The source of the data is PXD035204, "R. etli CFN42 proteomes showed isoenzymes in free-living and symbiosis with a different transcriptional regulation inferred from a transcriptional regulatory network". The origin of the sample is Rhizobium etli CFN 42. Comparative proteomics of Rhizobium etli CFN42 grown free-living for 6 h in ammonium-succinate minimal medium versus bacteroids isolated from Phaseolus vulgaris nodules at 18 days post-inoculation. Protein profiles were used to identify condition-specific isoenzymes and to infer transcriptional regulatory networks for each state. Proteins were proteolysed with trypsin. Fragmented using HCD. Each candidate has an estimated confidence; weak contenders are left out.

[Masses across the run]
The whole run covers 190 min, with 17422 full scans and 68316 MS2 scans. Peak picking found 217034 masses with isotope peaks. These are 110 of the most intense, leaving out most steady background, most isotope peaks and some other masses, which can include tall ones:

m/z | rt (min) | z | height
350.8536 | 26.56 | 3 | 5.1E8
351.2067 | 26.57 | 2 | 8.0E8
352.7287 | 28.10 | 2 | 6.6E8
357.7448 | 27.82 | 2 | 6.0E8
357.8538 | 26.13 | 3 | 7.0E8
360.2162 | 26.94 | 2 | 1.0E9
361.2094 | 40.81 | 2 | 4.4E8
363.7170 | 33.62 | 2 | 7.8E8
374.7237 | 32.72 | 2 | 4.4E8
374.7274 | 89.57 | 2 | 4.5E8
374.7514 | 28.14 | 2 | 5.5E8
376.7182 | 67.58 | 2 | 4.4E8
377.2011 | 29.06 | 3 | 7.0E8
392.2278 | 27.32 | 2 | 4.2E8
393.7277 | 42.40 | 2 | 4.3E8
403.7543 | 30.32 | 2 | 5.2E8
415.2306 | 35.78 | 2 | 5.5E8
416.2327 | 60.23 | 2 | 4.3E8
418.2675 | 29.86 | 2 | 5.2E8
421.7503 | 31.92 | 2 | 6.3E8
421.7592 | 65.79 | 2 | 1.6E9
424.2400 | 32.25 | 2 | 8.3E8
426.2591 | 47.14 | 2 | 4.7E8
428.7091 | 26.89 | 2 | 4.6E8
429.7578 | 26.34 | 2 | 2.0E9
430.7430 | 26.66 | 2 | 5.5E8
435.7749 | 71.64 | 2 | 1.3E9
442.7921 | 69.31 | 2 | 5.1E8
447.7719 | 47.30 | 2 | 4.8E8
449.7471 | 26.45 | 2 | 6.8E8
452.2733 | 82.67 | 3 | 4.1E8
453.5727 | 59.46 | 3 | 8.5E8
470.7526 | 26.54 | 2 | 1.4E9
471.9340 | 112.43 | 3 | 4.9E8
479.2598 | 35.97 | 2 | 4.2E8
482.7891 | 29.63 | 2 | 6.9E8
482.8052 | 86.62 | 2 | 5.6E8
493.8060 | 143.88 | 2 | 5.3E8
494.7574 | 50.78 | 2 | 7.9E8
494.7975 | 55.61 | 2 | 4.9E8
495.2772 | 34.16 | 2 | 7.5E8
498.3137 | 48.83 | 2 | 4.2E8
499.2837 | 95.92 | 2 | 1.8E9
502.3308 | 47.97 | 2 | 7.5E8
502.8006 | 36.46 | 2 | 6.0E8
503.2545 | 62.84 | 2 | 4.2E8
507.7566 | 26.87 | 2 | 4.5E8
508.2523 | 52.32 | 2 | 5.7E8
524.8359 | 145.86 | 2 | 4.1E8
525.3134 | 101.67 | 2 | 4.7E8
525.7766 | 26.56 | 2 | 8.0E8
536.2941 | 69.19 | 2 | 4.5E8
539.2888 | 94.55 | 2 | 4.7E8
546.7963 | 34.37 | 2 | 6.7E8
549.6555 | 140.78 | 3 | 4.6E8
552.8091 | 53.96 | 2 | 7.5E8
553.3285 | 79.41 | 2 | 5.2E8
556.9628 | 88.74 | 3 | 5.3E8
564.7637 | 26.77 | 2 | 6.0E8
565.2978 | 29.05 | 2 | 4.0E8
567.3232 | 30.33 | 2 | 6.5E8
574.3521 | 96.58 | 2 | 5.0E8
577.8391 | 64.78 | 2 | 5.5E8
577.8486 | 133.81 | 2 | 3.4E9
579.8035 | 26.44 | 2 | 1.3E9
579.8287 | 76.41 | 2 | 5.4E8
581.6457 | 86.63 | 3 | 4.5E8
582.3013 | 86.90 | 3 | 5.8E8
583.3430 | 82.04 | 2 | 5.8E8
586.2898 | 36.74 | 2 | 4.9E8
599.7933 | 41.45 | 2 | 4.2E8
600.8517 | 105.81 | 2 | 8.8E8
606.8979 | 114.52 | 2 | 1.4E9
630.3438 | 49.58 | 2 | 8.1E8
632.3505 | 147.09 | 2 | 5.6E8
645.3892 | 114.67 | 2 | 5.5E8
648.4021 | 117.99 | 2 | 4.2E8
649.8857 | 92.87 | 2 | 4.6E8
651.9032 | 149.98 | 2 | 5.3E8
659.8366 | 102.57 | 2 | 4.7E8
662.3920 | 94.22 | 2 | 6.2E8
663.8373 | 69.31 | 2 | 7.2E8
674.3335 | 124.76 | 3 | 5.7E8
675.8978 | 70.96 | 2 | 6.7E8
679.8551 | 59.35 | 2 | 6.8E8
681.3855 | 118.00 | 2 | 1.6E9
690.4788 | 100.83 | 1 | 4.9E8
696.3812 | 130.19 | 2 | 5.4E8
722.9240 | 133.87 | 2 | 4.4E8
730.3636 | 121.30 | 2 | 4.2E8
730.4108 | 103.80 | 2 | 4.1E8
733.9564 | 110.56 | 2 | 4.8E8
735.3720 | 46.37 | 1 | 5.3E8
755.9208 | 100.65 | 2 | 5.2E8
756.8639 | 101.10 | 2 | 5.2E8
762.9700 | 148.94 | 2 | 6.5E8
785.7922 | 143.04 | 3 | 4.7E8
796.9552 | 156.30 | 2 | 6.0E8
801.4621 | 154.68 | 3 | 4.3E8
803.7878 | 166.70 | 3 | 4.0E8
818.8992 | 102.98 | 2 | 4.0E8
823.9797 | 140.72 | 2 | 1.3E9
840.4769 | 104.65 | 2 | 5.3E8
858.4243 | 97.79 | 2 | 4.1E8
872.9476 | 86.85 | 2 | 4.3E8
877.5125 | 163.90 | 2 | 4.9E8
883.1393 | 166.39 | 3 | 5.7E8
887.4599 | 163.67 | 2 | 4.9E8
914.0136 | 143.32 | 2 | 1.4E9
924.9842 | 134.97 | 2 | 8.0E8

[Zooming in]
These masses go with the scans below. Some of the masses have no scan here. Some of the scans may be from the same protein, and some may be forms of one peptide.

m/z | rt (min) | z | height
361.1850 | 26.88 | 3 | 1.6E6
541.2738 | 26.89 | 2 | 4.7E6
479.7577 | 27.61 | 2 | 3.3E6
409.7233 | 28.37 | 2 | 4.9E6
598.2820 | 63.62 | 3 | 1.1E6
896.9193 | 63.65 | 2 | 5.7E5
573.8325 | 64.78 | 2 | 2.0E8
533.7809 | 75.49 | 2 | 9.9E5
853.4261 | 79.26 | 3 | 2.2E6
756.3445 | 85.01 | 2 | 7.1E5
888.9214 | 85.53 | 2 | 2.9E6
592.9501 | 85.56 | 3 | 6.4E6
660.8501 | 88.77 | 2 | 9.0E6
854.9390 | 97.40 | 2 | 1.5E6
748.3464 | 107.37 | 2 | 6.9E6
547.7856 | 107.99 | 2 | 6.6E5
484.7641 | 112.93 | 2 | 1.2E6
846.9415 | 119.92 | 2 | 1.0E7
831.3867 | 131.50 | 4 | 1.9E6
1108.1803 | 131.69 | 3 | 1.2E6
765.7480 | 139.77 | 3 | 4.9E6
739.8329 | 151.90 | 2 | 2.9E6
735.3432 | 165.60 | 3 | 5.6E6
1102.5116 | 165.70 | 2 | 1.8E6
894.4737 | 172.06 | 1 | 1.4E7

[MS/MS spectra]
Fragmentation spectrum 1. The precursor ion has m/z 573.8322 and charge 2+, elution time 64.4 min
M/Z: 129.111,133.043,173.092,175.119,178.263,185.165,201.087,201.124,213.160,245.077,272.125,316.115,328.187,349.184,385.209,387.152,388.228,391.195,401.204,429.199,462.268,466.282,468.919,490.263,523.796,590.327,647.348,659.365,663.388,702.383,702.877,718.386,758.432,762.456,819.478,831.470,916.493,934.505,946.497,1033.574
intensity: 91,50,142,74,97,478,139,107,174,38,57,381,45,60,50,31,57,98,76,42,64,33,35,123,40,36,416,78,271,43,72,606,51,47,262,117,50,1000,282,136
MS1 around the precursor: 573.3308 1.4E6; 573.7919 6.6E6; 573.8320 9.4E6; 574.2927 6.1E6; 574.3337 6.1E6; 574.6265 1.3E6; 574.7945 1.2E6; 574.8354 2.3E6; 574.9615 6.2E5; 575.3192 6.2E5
Annotated peaks: 175.119 y1 +R, 663.388 y5, 762.456 y6 +V, 934.505 y8 +GD, 1033.574 y9 +V, 213.160 b2 +IV, 385.209 b4 +GD, 916.493 y8-H2O, 185.165 a2, 272.125 VGD internal
Best match: IVGDVELFVR
Assignment confidence: 80%
Competing matches: IVDGVELFVR (confidence 15%)
From: UDP-N-acetylmuramoylalanine--D-glutamate ligase (murD, Q2K6B9), if the peptide is right

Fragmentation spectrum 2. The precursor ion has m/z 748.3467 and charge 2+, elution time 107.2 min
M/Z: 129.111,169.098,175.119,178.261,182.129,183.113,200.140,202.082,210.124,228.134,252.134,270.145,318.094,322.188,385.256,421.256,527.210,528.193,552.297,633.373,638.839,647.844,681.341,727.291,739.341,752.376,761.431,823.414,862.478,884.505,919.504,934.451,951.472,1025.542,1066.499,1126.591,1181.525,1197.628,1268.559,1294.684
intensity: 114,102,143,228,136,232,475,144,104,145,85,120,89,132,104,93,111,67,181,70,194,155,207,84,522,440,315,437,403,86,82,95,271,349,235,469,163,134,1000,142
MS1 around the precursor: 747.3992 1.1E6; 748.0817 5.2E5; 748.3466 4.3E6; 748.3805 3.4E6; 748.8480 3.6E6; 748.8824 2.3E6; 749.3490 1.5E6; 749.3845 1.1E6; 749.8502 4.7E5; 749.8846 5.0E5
Annotated peaks: 175.119 y1 +R, 322.188 y2 +F, 421.256 y3 +V, 552.297 y4 +M, 681.341 y5 +E, 752.376 y6 +A, 823.414 y7 +A, 951.472 y8 +Q, 1066.499 y9 +D, 1181.525 y10 +D, 1268.559 y11 +S, 228.134 b2 +QV, 934.451 y8-NH3, 210.124 b2-H2O, 527.210 b5-H2O, 528.193 b5-NH3, 727.291 b7-NH3, 200.140 a2, 739.341 p-H2O(2+), 318.094 SDD internal
Best match: QVSDDQAAEMVFR
Assignment confidence: 99%
Competing matches: none found
From: Probable peptidyl-prolyl cis-trans isomerase protein (RHE_CH01451, Q2KA82)

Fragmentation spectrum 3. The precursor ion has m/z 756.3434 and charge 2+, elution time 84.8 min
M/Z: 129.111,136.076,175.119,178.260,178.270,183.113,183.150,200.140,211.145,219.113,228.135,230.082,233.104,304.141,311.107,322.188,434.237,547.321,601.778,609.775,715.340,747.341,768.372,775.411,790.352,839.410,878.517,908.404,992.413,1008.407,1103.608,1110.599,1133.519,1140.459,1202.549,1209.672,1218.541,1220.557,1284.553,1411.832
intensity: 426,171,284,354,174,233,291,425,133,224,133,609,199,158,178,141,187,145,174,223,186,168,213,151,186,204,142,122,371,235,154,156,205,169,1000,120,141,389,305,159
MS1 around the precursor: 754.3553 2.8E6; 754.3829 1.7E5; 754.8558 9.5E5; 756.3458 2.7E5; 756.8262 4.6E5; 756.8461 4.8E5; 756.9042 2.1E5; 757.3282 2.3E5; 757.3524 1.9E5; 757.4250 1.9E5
Against scan 2, the neutral mass is about 15.99 Da heavier. The peaks in common include that scan's b2, y1 and y2. Moved by the same mass: scan 2's y6 to 768.372, y7 to 839.410, y11 to 1284.553.
Annotated peaks: 175.119 y1 +R, 322.188 y2 +F, 768.372 y6, 839.410 y7 +A, 1284.553 y11, 228.135 b2 +QV, 775.411 y7-CH4SO, 1133.519 y10-CH4SO, 1220.557 y11-CH4SO, 200.140 a2, 747.341 p-H2O(2+)
Best match: QVSDDQAAEM[+15.9949]VFR
Assignment confidence: 90%
Competing matches: none found
From: Probable peptidyl-prolyl cis-trans isomerase protein (RHE_CH01451, Q2KA82)

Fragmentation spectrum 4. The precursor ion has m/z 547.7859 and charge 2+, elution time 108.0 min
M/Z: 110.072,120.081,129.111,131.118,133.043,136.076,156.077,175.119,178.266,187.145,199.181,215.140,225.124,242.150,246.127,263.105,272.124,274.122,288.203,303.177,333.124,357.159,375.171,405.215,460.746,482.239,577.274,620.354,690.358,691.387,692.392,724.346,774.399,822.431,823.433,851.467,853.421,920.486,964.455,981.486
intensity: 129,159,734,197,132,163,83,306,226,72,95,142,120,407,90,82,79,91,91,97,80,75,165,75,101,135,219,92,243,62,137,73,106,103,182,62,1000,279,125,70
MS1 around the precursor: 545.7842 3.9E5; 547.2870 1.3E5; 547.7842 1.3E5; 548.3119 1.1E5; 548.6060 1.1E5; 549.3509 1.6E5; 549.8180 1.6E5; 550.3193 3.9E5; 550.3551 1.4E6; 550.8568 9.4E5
Annotated peaks: 175.119 y1 +R, 577.274 y4 +SWE, 690.358 y5 +L, 853.421 y6 +Y, 981.486 y7 +Q, 242.150 b2 +LQ, 405.215 b3 +Y, 964.455 y7-NH3, 482.239 y7-H2O(2+), 225.124 b2-NH3, 136.076 Imm-Y
Best match: LQYLSWER
Assignment confidence: 99%
Competing matches: none found
From: Hypothetical conserved protein (RHE_PF00386, Q2JYR0)

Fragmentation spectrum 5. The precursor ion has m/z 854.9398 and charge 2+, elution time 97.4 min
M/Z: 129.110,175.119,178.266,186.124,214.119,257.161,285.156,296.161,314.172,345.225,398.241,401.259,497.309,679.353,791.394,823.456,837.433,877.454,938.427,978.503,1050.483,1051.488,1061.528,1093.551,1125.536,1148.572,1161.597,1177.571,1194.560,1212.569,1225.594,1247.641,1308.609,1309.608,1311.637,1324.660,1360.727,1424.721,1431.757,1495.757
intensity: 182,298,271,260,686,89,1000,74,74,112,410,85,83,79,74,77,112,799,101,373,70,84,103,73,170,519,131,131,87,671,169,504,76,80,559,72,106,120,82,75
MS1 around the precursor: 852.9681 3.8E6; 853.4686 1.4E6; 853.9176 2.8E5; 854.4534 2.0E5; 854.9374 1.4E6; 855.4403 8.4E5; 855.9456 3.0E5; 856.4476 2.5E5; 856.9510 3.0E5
Annotated peaks: 175.119 y1 +R, 345.225 y3 +AV, 679.353 y6 +GNY, 877.454 y8 +PT, 978.503 y9 +T, 1125.536 y10 +M[+15.9949], 1212.569 y11 +S, 1311.637 y12 +V, 1424.721 y13 +I, 1495.757 y14 +A, 214.119 b2 +NV, 285.156 b3 +A, 398.241 b4 +I, 497.309 b5 +V, 1148.572 y11-CH4SO, 1194.560 y11-H2O, 1247.641 y12-CH4SO, 1360.727 y13-CH4SO, 1431.757 y14-CH4SO, 186.124 a2, 257.161 a3
Best match: NVAIVSM[+15.9949]TPTGNYAVR
Assignment confidence: 99%
Competing matches: none found
From: Hypothetical conserved protein (RHE_CH02391, Q2K7L5)

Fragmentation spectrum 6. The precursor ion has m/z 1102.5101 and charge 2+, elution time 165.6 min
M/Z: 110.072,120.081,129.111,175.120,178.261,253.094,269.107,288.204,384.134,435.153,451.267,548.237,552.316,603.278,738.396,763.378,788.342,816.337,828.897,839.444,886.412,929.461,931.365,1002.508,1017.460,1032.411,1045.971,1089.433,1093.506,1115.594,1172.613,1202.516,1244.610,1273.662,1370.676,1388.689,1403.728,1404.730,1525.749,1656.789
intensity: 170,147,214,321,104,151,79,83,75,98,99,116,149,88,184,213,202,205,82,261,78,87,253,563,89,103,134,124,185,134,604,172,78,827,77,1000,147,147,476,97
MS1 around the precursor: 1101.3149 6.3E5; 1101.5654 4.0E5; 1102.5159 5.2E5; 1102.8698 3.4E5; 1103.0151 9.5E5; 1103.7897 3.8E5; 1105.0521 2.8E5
Annotated peaks: 175.120 y1 +R, 288.204 y2 +L, 451.267 y3 +Y, 552.316 y4 +T, 738.396 y5 +W, 839.444 y6 +T, 1002.508 y7 +Y, 1115.594 y8 +I, 1172.613 y9 +G, 1273.662 y10 +T, 1388.689 y11 +D, 1525.749 y12 +H, 763.378 y12(2+), 1656.789 y13 +M, 828.897 y13(2+), 886.412 y14(2+) +D, 1017.460 y16(2+) +FD, 1045.971 y17(2+) +G, 548.237 b5, 816.337 b7 +MH, 931.365 b8 +D, 1032.411 b9 +T, 1089.433 b10 +G, 1202.516 b11 +I, 1370.676 y11-H2O, 788.342 a7, 1093.506 p-H2O(2+), 253.094 HD internal, 269.107 MH internal, 384.134 DMH internal, 435.153 GFDD internal, 110.072 Imm-H, 120.081 Imm-F
Best match: IGFDDMHDTGIYTWTYLR
Assignment confidence: 99%
Competing matches: none found
From: Hypothetical conserved protein (RHE_CH02391, Q2K7L5)

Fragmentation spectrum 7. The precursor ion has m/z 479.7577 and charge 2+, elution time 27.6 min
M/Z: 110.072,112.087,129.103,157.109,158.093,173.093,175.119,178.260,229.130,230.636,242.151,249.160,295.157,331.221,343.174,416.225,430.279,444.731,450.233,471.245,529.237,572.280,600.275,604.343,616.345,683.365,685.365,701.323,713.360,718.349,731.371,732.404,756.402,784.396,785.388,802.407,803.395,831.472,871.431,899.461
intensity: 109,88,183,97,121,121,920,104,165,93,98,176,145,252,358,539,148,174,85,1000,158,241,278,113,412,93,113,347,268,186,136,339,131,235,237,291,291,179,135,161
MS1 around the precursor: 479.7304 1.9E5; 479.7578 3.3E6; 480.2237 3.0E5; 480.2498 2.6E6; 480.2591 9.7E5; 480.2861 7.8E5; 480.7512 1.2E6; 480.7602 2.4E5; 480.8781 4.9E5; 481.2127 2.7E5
Annotated peaks: 175.119 y1 +R, 430.279 y4 +AIA, 616.345 y6 +GE, 731.371 y7 +D, 802.407 y8 +A, 343.174 b3 +RAD, 529.237 b5 +GE, 600.275 b6 +A, 713.360 b7 +I, 784.396 b8 +A, 157.109 y1-H2O, 158.093 y1-NH3, 229.130 y2-NH3, 785.388 y8-NH3, 572.280 a6, 685.365 a7, 756.402 a8, 471.245 p-NH3(2+), 112.087 Imm-R-NH3
Best match: RADGEAIAR
Assignment confidence: 99%
Competing matches: none found
From: Hypothetical conserved protein (RHE_PF00386, Q2JYR0)

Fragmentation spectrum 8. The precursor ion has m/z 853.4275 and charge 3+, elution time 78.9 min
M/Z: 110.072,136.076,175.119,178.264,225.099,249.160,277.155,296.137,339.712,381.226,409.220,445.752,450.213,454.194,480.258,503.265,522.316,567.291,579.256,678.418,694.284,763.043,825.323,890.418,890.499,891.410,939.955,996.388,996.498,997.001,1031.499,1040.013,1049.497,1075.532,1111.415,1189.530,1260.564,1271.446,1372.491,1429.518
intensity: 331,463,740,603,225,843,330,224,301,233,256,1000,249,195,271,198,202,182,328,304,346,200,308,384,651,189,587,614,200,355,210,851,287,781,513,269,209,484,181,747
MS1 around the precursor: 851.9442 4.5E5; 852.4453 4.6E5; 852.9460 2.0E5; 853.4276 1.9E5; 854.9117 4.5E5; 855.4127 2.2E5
Annotated peaks: 175.119 y1 +R, 522.316 y4 +PIH, 678.418 y5 +R, 339.712 y5(2+), 890.499 y7 +PD, 445.752 y7(2+), 503.265 y8(2+) +D, 890.418 y15(2+), 939.955 y16(2+) +V, 996.498 y17(2+) +I, 1040.013 y18(2+) +S, 1075.532 y19(2+) +A, 763.043 y20(3+) +H, 409.220 b4, 480.258 b5 +A, 567.291 b6 +S, 1031.499 y18-NH3(2+), 381.226 a4, 225.099 SH internal, 296.137 ASH internal, 110.072 Imm-H, 997.001 y17(2+)+i
Best match: IASHASIVGFNHGFDDPDRPIHR
Assignment confidence: 90%
Competing matches: none found
From: Hypothetical conserved protein (RHE_PF00386, Q2JYR0)

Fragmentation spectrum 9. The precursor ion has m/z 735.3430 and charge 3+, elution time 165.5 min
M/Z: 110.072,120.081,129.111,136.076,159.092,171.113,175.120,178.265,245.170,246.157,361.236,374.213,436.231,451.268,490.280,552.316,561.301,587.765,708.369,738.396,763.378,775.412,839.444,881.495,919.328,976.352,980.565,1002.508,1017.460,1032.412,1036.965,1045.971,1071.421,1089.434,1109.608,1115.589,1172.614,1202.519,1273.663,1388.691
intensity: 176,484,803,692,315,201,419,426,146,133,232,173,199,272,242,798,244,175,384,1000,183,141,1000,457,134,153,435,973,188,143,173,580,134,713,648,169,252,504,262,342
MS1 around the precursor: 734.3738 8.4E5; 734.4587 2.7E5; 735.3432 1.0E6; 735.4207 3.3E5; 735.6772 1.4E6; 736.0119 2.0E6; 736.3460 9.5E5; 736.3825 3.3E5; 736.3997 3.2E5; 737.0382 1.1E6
Same neutral mass as scan 6, at another charge and at about the same time. Recurring here: scan 6's y7, y8, y9, y10, y11, y12(2+), y16(2+) and y17(2+).
Annotated peaks: 175.120 y1 +R, 451.268 y3 +YL, 552.316 y4 +T, 738.396 y5 +W, 839.444 y6 +T, 1002.508 y7 +Y, 1115.589 y8 +I, 1172.614 y9 +G, 1273.663 y10 +T, 1388.691 y11 +D, 763.378 y12(2+) +H, 1017.460 y16(2+), 1045.971 y17(2+) +G, 171.113 b2 +IG, 1032.412 b9, 1089.434 b10 +G, 1202.519 b11 +I, 1036.965 y17-H2O(2+), 1071.421 b10-H2O, 110.072 Imm-H, 120.081 Imm-F, 136.076 Imm-Y, 159.092 Imm-W
Best match: IGFDDMHDTGIYTWTYLR
Assignment confidence: 99%
Competing matches: none found
From: Hypothetical conserved protein (RHE_CH02391, Q2K7L5)

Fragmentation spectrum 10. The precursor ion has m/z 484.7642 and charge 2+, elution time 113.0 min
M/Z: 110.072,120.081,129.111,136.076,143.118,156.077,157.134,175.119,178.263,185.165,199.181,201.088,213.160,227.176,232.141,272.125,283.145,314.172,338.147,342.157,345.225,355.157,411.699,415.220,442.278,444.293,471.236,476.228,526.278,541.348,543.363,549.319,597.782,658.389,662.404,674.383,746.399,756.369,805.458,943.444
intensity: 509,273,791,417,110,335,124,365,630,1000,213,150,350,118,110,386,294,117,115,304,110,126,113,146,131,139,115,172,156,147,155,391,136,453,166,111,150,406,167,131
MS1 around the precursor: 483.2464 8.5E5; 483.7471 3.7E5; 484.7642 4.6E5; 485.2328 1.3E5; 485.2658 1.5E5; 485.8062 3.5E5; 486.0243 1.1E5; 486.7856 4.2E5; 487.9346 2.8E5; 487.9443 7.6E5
Annotated peaks: 175.119 y1 +R, 232.141 y2 +G, 345.225 y3 +I, 444.293 y4 +V, 543.363 y5 +V, 658.389 y6 +D, 805.458 y7 +F, 283.145 a2, 314.172 DVV internal, 120.081 Imm-F, 136.076 Imm-Y
Best match: YFDVVIGR
Assignment confidence: 99%
Competing matches: none found
From: Probable ABC transporter, permease protein (RHE_CH03252, Q2K570)

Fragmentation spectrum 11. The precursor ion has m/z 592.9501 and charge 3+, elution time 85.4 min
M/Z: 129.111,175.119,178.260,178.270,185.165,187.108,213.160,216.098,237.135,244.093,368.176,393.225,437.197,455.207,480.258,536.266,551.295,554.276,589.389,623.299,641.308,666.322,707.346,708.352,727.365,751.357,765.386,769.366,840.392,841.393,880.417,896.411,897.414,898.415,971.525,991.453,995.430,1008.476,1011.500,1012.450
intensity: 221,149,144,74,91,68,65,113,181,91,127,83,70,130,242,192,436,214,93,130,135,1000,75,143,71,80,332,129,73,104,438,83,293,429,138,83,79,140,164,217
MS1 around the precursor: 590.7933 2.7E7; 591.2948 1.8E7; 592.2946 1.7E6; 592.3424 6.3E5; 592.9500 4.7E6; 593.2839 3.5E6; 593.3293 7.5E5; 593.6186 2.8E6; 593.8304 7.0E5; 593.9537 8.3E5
Annotated peaks: 175.119 y1 +R, 393.225 y3 +FA, 480.258 y4 +S, 551.295 y5 +A, 666.322 y6 +D, 765.386 y7 +V, 880.417 y8 +D, 1008.476 y9 +Q, 237.135 b2 +VH, 368.176 b3 +M, 455.207 b4 +S, 554.276 b5 +V, 641.308 b6 +S, 769.366 b7 +Q, 1012.450 b9 +QD, 991.453 y9-NH3, 437.197 b4-H2O, 536.266 b5-H2O, 623.299 b6-H2O, 751.357 b7-H2O, 995.430 b9-NH3, 187.108 SV internal, 216.098 SQ internal, 244.093 QD internal
Best match: VHMSVSQQDVDASFAR
Assignment confidence: 98%
Competing matches: none found
From: Probable peptidyl-prolyl cis-trans isomerase protein (RHE_CH01451, Q2KA82)

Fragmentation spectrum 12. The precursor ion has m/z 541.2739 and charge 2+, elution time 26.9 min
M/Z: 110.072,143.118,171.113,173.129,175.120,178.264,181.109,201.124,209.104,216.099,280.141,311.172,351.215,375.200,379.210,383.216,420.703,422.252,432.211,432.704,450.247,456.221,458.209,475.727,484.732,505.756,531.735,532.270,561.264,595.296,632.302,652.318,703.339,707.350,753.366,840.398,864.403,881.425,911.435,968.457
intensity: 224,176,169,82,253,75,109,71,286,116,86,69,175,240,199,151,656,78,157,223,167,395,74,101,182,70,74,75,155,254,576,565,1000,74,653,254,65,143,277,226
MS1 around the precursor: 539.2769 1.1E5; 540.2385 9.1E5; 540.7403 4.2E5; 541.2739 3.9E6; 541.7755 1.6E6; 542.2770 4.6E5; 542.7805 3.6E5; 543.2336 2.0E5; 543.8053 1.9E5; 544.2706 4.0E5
Annotated peaks: 175.120 y1 +R, 375.200 y3 +AE, 561.264 y5 +AD, 632.302 y6 +A, 703.339 y7 +A, 840.398 y8 +H, 420.703 y8(2+), 911.435 y9 +A, 456.221 y9(2+), 505.756 y10(2+) +V, 171.113 b2 +AV, 379.210 b4 +AH, 450.247 b5 +A, 707.350 b8 +AAD, 143.118 a2, 351.215 a4, 422.252 a5, 532.270 p-H2O(2+), 181.109 AH-CO internal, 209.104 AH internal, 280.141 AHA internal, 110.072 Imm-H
Best match: AVAHAAADAER
Assignment confidence: 99%
Competing matches: none found
From: UDP-N-acetylmuramoylalanine--D-glutamate ligase (murD, Q2K6B9)

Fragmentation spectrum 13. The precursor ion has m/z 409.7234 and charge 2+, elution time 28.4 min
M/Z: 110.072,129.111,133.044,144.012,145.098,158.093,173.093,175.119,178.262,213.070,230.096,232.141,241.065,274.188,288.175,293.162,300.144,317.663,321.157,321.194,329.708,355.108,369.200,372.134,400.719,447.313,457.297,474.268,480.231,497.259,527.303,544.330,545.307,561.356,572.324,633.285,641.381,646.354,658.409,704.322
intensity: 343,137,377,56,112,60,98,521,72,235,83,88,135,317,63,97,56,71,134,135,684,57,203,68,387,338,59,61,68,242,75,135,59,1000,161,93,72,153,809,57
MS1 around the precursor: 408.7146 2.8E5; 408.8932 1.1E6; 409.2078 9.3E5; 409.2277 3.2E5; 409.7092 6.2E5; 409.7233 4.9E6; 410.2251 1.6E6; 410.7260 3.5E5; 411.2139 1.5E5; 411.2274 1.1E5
Annotated peaks: 175.119 y1 +R, 274.188 y2 +V, 474.268 y4 +EA, 545.307 y5 +A, 646.354 y6 +T, 173.093 b2 +TA, 158.093 y1-NH3, 145.098 a2, 400.719 p-H2O(2+)
Best match: TATAEAVR
Assignment confidence: 99%
Competing matches: none found
From: Hypothetical conserved protein (RHE_PE00120, Q2K0B2)

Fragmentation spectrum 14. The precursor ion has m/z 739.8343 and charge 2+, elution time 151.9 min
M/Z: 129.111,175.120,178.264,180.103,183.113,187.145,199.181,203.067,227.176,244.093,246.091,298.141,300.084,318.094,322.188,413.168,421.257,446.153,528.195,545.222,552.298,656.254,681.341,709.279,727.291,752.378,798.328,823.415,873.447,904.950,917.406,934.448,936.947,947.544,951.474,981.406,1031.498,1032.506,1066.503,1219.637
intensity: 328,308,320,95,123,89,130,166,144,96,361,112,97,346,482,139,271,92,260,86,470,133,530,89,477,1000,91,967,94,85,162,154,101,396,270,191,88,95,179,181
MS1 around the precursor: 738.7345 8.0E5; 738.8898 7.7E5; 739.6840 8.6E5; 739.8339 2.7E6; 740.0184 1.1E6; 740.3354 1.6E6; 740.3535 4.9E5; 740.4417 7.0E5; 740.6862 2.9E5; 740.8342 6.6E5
Compared with scan 2, this peptide measures about 17.02 Da lighter. Shared peaks include scan 2's y2, y3, y4, y5, y6, y7, y8 and y9.
Annotated peaks: 175.120 y1 +R, 322.188 y2 +F, 421.257 y3 +V, 552.298 y4 +M, 681.341 y5 +E, 752.378 y6 +A, 823.415 y7 +A, 951.474 y8 +Q, 1066.503 y9 +D, 298.141 b3 +[-17.0265]-QVS, 413.168 b4 +D, 528.195 b5 +D, 656.254 b6 +Q, 727.291 b7 +A, 798.328 b8 +A, 934.448 y8-NH3, 709.279 b7-H2O, 183.113 a2, 203.067 SD internal, 244.093 DQ internal, 300.084 SDD-H2O internal, 318.094 SDD internal, 446.153 SDDQ internal
Best match: [-17.0265]-QVSDDQAAEMVFR
Assignment confidence: 99%
Competing matches: none found
From: Probable peptidyl-prolyl cis-trans isomerase protein (RHE_CH01451, Q2KA82)

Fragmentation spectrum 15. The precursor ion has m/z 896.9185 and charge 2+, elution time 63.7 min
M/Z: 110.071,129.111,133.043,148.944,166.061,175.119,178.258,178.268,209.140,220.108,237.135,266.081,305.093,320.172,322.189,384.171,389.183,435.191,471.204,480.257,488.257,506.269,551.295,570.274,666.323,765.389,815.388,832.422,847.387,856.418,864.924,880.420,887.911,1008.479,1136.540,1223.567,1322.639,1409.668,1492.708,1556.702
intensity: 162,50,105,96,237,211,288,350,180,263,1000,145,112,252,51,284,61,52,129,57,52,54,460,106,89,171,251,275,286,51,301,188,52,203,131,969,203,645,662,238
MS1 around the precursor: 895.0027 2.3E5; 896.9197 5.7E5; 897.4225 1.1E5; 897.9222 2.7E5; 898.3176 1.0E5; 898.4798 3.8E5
Relative to scan 11, the neutral mass is about 15.99 Da heavier. Shared peaks include scan 11's b2, y1, y4, y5, y6, y7, y8 and y9. Moved by the same mass: that scan's b3 to 384.171, b4 to 471.204, b5 to 570.274.
Annotated peaks: 175.119 y1 +R, 480.257 y4 +SFA, 551.295 y5 +A, 666.323 y6 +D, 765.389 y7 +V, 880.420 y8 +D, 1008.479 y9 +Q, 1136.540 y10 +Q, 1223.567 y11 +S, 1322.639 y12 +V, 1409.668 y13 +S, 1556.702 y14 +M[+15.9949], 847.387 y15(2+) +H, 237.135 b2 +VH, 384.171 b3 +M[+15.9949], 471.204 b4 +S, 570.274 b5 +V, 1492.708 y14-CH4SO, 815.388 y15-CH4SO(2+), 320.172 b3-CH4SO, 209.140 a2, 864.924 p-CH4SO(2+), 887.911 p-H2O(2+), 110.071 Imm-H
Best match: VHM[+15.9949]SVSQQDVDASFAR
Assignment confidence: 99%
Competing matches: none found
From: Probable peptidyl-prolyl cis-trans isomerase protein (RHE_CH01451, Q2KA82)

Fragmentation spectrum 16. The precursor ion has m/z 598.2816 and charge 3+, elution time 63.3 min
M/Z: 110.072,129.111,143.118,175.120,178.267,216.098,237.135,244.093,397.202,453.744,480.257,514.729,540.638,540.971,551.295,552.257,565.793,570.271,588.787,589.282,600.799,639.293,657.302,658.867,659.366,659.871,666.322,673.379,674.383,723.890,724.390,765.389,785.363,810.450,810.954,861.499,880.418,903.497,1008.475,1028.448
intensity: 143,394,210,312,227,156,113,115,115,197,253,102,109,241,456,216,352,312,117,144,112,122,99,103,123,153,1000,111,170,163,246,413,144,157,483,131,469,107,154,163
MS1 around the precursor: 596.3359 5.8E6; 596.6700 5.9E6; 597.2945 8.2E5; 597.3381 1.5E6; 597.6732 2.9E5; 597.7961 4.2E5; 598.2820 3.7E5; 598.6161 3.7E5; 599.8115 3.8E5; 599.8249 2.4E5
Same neutral mass as scan 15, at another charge and at about the same time. Recurring here: that scan's b5, y1, y4, y5, y6, y7, y8 and y9.
Annotated peaks: 175.120 y1 +R, 480.257 y4 +SFA, 551.295 y5 +A, 666.322 y6 +D, 765.389 y7 +V, 880.418 y8 +D, 1008.475 y9 +Q, 237.135 b2 +VH, 570.271 b5 +M[+15.9949]SV, 657.302 b6 +S, 785.363 b7 +Q, 1028.448 b9 +QD, 514.729 b9(2+), 552.257 b5-H2O, 639.293 b6-H2O, 216.098 SQ internal, 244.093 QD internal, 110.072 Imm-H
Best match: VHM[+15.9949]SVSQQDVDASFAR
Assignment confidence: 99%
Competing matches: none found
From: Probable peptidyl-prolyl cis-trans isomerase protein (RHE_CH01451, Q2KA82)

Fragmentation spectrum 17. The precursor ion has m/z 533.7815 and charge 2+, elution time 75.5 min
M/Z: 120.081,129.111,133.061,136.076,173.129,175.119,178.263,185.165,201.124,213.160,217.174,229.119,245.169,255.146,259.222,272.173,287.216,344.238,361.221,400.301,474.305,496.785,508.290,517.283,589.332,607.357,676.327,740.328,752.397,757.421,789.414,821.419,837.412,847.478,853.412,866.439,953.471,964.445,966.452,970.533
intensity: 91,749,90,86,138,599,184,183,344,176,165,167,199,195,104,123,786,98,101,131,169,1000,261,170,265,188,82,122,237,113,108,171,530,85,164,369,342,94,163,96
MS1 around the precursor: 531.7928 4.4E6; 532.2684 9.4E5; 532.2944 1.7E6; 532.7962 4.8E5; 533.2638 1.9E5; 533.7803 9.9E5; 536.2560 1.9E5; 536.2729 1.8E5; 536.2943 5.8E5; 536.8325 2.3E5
Annotated peaks: 175.119 y1 +R, 361.221 y3 +VS, 474.305 y4 +L, 589.332 y5 +D, 752.397 y6 +Y, 866.439 y7 +N, 953.471 y8 +S, 201.124 b2 +LS, 173.129 a2, 136.076 Imm-Y
Best match: LSNYDLVSR
Assignment confidence: 99%
Competing matches: none found
From: Probable peptidyl-prolyl cis-trans isomerase protein (RHE_CH01451, Q2KA82)

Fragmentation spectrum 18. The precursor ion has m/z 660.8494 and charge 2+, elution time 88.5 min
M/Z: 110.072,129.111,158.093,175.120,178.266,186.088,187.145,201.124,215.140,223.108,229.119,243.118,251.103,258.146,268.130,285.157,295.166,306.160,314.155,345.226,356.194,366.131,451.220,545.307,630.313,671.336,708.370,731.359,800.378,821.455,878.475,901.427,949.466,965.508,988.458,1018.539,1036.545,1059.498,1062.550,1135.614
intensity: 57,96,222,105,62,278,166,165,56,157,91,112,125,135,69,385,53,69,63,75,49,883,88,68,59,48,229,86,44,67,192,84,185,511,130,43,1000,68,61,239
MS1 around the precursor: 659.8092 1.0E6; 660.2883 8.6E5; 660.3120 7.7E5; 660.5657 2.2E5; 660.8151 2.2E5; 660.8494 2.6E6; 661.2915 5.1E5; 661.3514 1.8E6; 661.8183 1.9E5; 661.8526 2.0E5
Annotated peaks: 175.120 y1 +R, 345.226 y3 +GI, 545.307 y5 +AE, 708.370 y6 +Y, 821.455 y7 +I, 878.475 y8 +G, 965.508 y9 +S, 1036.545 y10 +A, 1135.614 y11 +V, 186.088 b2 +NA, 285.157 b3 +V, 356.194 b4 +A, 1018.539 y10-H2O, 268.130 b3-NH3, 158.093 a2, 258.146 VAS internal
Best match: NAVASGIYAEGIR
Assignment confidence: 99%
Competing matches: none found
From: UDP-N-acetylmuramoylalanine--D-glutamate ligase (murD, Q2K6B9)

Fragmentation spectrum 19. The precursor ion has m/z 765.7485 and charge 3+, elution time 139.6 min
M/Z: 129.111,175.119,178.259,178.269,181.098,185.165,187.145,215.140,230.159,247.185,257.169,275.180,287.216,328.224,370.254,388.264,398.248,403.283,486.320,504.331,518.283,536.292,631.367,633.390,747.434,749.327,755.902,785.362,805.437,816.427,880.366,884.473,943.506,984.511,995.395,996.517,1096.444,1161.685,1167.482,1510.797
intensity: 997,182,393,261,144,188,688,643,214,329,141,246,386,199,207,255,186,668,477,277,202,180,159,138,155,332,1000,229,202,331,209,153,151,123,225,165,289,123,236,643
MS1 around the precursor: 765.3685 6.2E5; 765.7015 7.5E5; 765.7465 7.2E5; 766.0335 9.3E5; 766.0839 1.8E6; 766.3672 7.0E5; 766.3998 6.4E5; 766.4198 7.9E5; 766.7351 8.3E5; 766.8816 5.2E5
Annotated peaks: -
Best match: no reliable match

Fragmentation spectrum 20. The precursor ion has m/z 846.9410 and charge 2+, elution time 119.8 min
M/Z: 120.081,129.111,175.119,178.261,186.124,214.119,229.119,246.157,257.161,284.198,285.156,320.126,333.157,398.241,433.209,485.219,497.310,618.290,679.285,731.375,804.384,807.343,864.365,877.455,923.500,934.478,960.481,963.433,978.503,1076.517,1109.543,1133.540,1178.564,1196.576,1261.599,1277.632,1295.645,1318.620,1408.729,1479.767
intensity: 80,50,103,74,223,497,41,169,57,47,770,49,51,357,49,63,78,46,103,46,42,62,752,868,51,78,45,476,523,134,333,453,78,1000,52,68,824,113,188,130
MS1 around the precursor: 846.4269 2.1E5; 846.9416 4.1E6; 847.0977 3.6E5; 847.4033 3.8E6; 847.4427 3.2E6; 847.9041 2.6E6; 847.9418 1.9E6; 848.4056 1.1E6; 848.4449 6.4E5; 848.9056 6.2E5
Against scan 5, the neutral mass is about 16.00 Da lighter. Recurring here: scan 5's b2, b3, b4, b5, y1, y8 and y9. Shifted by that mass: scan 5's y10 to 1109.543, y11 to 1196.576, y12 to 1295.645, y13 to 1408.729, y14 to 1479.767.
Annotated peaks: 175.119 y1 +R, 877.455 y8, 978.503 y9 +T, 1109.543 y10 +M, 1196.576 y11 +S, 1295.645 y12 +V, 1408.729 y13 +I, 1479.767 y14 +A, 214.119 b2 +NV, 285.156 b3 +A, 398.241 b4 +I, 497.310 b5 +V, 1178.564 y11-H2O, 1277.632 y12-H2O, 731.375 y14-H2O(2+), 186.124 a2, 257.161 a3, 284.198 VAI internal, 320.126 SMT internal
Best match: NVAIVSMTPTGNYAVR
Assignment confidence: 99%
Competing matches: none found
From: Hypothetical conserved protein (RHE_CH02391, Q2K7L5)
Likely interfering peptide: LDFGQGLVGQC[+57.0215]ASDAR, 2+, precursor 847.40. Ions: 229.119 b2, 246.157 y2, 433.209 b4, 618.290 b6, 679.285 y6, 807.343 y7, 864.365 y8, 963.433 y9, 1076.517 y10, 1133.540 y11, 1261.599 y12, 1318.620 y13

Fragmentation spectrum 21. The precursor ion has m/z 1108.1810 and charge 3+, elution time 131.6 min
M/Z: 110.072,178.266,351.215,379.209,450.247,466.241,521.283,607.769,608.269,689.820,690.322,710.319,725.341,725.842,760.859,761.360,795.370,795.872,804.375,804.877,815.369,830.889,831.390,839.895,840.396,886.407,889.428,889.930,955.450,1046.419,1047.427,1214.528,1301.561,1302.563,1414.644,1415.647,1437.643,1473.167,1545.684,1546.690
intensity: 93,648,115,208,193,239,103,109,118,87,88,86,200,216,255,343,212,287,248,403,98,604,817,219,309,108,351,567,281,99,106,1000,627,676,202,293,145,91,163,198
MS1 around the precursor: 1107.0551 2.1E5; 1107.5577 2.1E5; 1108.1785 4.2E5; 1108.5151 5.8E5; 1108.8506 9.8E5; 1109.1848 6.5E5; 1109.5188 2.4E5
Annotated peaks: 466.241 y3 +QYR, 815.369 y6 +SFD, 886.407 y7 +A, 1214.528 y10 +PAC[+57.0215], 607.769 y10(2+), 1301.561 y11 +S, 1414.644 y12 +L, 1545.684 y13 +M, 379.209 b4, 450.247 b5 +A, 521.283 b6 +A, 689.820 b14(2+), 725.341 b15(2+) +A, 760.859 b16(2+) +A, 804.375 b17(2+) +S, 839.895 b18(2+) +A, 889.428 b19(2+) +V, 795.370 b17-H2O(2+), 830.889 b18-H2O(2+), 351.215 a4, 110.072 Imm-H, 608.269 y10(2+)+i, 690.322 b14(2+)+i, 725.842 b15(2+)+i, 761.360 b16(2+)+i, 795.872 b17-H2O(2+)+i, 804.877 b17(2+)+i, 831.390 b18-H2O(2+)+i, 840.396 b18(2+)+i, 889.930 b19(2+)+i, 1302.563 y11+i, 1415.647 y12+i, 1546.690 y13+i
Best match: AVAHAAADAERDEAAASAVMLSPAC[+57.0215]ASFDQYR
Assignment confidence: 99%
Competing matches: none found
From: UDP-N-acetylmuramoylalanine--D-glutamate ligase (murD, Q2K6B9)

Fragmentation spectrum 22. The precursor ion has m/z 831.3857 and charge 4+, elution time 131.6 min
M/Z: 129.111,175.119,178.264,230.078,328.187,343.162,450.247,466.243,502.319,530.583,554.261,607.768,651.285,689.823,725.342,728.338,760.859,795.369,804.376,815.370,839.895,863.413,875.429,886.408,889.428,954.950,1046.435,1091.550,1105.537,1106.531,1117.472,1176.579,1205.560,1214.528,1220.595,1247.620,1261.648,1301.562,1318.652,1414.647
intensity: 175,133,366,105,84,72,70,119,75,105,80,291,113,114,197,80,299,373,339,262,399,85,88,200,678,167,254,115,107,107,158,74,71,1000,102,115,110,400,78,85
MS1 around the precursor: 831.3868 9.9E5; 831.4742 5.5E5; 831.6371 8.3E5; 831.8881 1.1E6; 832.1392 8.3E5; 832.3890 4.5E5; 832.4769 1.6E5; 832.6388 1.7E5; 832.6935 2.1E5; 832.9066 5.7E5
The same neutral mass as scan 21, in a different charge state and at about the same time. Recurring here: scan 21's b19(2+), y3, y6, y7, y10, y10(2+), y11 and y12.
Annotated peaks: 175.119 y1 +R, 466.243 y3 +QY, 728.338 y5 +FD, 815.370 y6 +S, 886.408 y7 +A, 1046.435 y8 +C[+57.0215], 1117.472 y9 +A, 1214.528 y10 +P, 607.768 y10(2+), 1301.562 y11 +S, 651.285 y11(2+), 1414.647 y12 +L, 450.247 b5, 689.823 b14(2+), 725.342 b15(2+) +A, 760.859 b16(2+) +A, 804.376 b17(2+) +S, 839.895 b18(2+) +A, 889.428 b19(2+) +V, 954.950 b20(2+) +M, 795.369 b17-H2O(2+), 343.162 EAAA internal
Best match: AVAHAAADAERDEAAASAVMLSPAC[+57.0215]ASFDQYR
Assignment confidence: 99%
Competing matches: none found
From: UDP-N-acetylmuramoylalanine--D-glutamate ligase (murD, Q2K6B9)

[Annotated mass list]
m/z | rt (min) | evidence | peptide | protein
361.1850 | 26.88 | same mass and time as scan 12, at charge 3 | AVAHAAADAER | murD
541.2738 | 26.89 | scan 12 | AVAHAAADAER | murD
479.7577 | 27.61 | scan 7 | RADGEAIAR | Hypothetical conserved protein (Q2JYR0)
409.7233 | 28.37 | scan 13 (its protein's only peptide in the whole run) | TATAEAVR | Hypothetical conserved protein (Q2K0B2) (rests on one peptide)
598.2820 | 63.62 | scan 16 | VHM[+15.9949]SVSQQDVDASFAR | Probable peptidyl-prolyl cis-trans isomerase protein (Q2KA82)
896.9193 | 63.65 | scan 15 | VHM[+15.9949]SVSQQDVDASFAR | Probable peptidyl-prolyl cis-trans isomerase protein (Q2KA82)
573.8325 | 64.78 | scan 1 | IVGDVELFVR (uncertain) | murD, if the peptide is right
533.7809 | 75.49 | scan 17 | LSNYDLVSR | Probable peptidyl-prolyl cis-trans isomerase protein (Q2KA82)
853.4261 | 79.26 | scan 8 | IASHASIVGFNHGFDDPDRPIHR | Hypothetical conserved protein (Q2JYR0)
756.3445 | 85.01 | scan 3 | QVSDDQAAEM[+15.9949]VFR | Probable peptidyl-prolyl cis-trans isomerase protein (Q2KA82)
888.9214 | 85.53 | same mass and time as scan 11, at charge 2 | VHMSVSQQDVDASFAR | Probable peptidyl-prolyl cis-trans isomerase protein (Q2KA82)
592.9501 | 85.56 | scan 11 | VHMSVSQQDVDASFAR | Probable peptidyl-prolyl cis-trans isomerase protein (Q2KA82)
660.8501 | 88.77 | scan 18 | NAVASGIYAEGIR | murD
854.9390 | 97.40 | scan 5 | NVAIVSM[+15.9949]TPTGNYAVR | Hypothetical conserved protein (Q2K7L5)
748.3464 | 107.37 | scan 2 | QVSDDQAAEMVFR | Probable peptidyl-prolyl cis-trans isomerase protein (Q2KA82)
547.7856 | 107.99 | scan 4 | LQYLSWER | Hypothetical conserved protein (Q2JYR0)
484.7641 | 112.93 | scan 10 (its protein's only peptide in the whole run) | YFDVVIGR | Probable ABC transporter, permease protein (Q2K570) (rests on one peptide)
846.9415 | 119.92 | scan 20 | NVAIVSMTPTGNYAVR | Hypothetical conserved protein (Q2K7L5)
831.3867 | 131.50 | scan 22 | AVAHAAADAERDEAAASAVMLSPAC[+57.0215]ASFDQYR | murD
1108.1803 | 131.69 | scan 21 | AVAHAAADAERDEAAASAVMLSPAC[+57.0215]ASFDQYR | murD
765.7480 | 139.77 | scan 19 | not assigned | -
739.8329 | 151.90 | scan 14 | [-17.0265]-QVSDDQAAEMVFR | Probable peptidyl-prolyl cis-trans isomerase protein (Q2KA82)
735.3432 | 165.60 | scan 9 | IGFDDMHDTGIYTWTYLR | Hypothetical conserved protein (Q2K7L5)
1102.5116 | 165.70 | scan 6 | IGFDDMHDTGIYTWTYLR | Hypothetical conserved protein (Q2K7L5)
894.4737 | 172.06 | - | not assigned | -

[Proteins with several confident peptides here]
- Scans 2, 3, 11, 14, 15, 16 and 17: 3 peptides of Probable peptidyl-prolyl cis-trans isomerase protein (RHE_CH01451, Q2KA82). These scans cover residues 83-98, 148-156 and 266-278 of its 314 residues.
- Scans 4, 7 and 8: 3 peptides of Hypothetical conserved protein (RHE_PF00386, Q2JYR0). These scans cover residues 20-27, 113-135 and 476-484 of its 550 residues.
- Scans 5, 6, 9 and 20: 2 peptides of Hypothetical conserved protein (RHE_CH02391, Q2K7L5). These scans cover residues 63-96 of its 127 residues.
- Scans 12, 18, 21 and 22: 3 peptides of UDP-N-acetylmuramoylalanine--D-glutamate ligase (murD, Q2K6B9). These scans cover residues 248-260 and 409-440 of its 470 residues. Scan 1 may belong here too.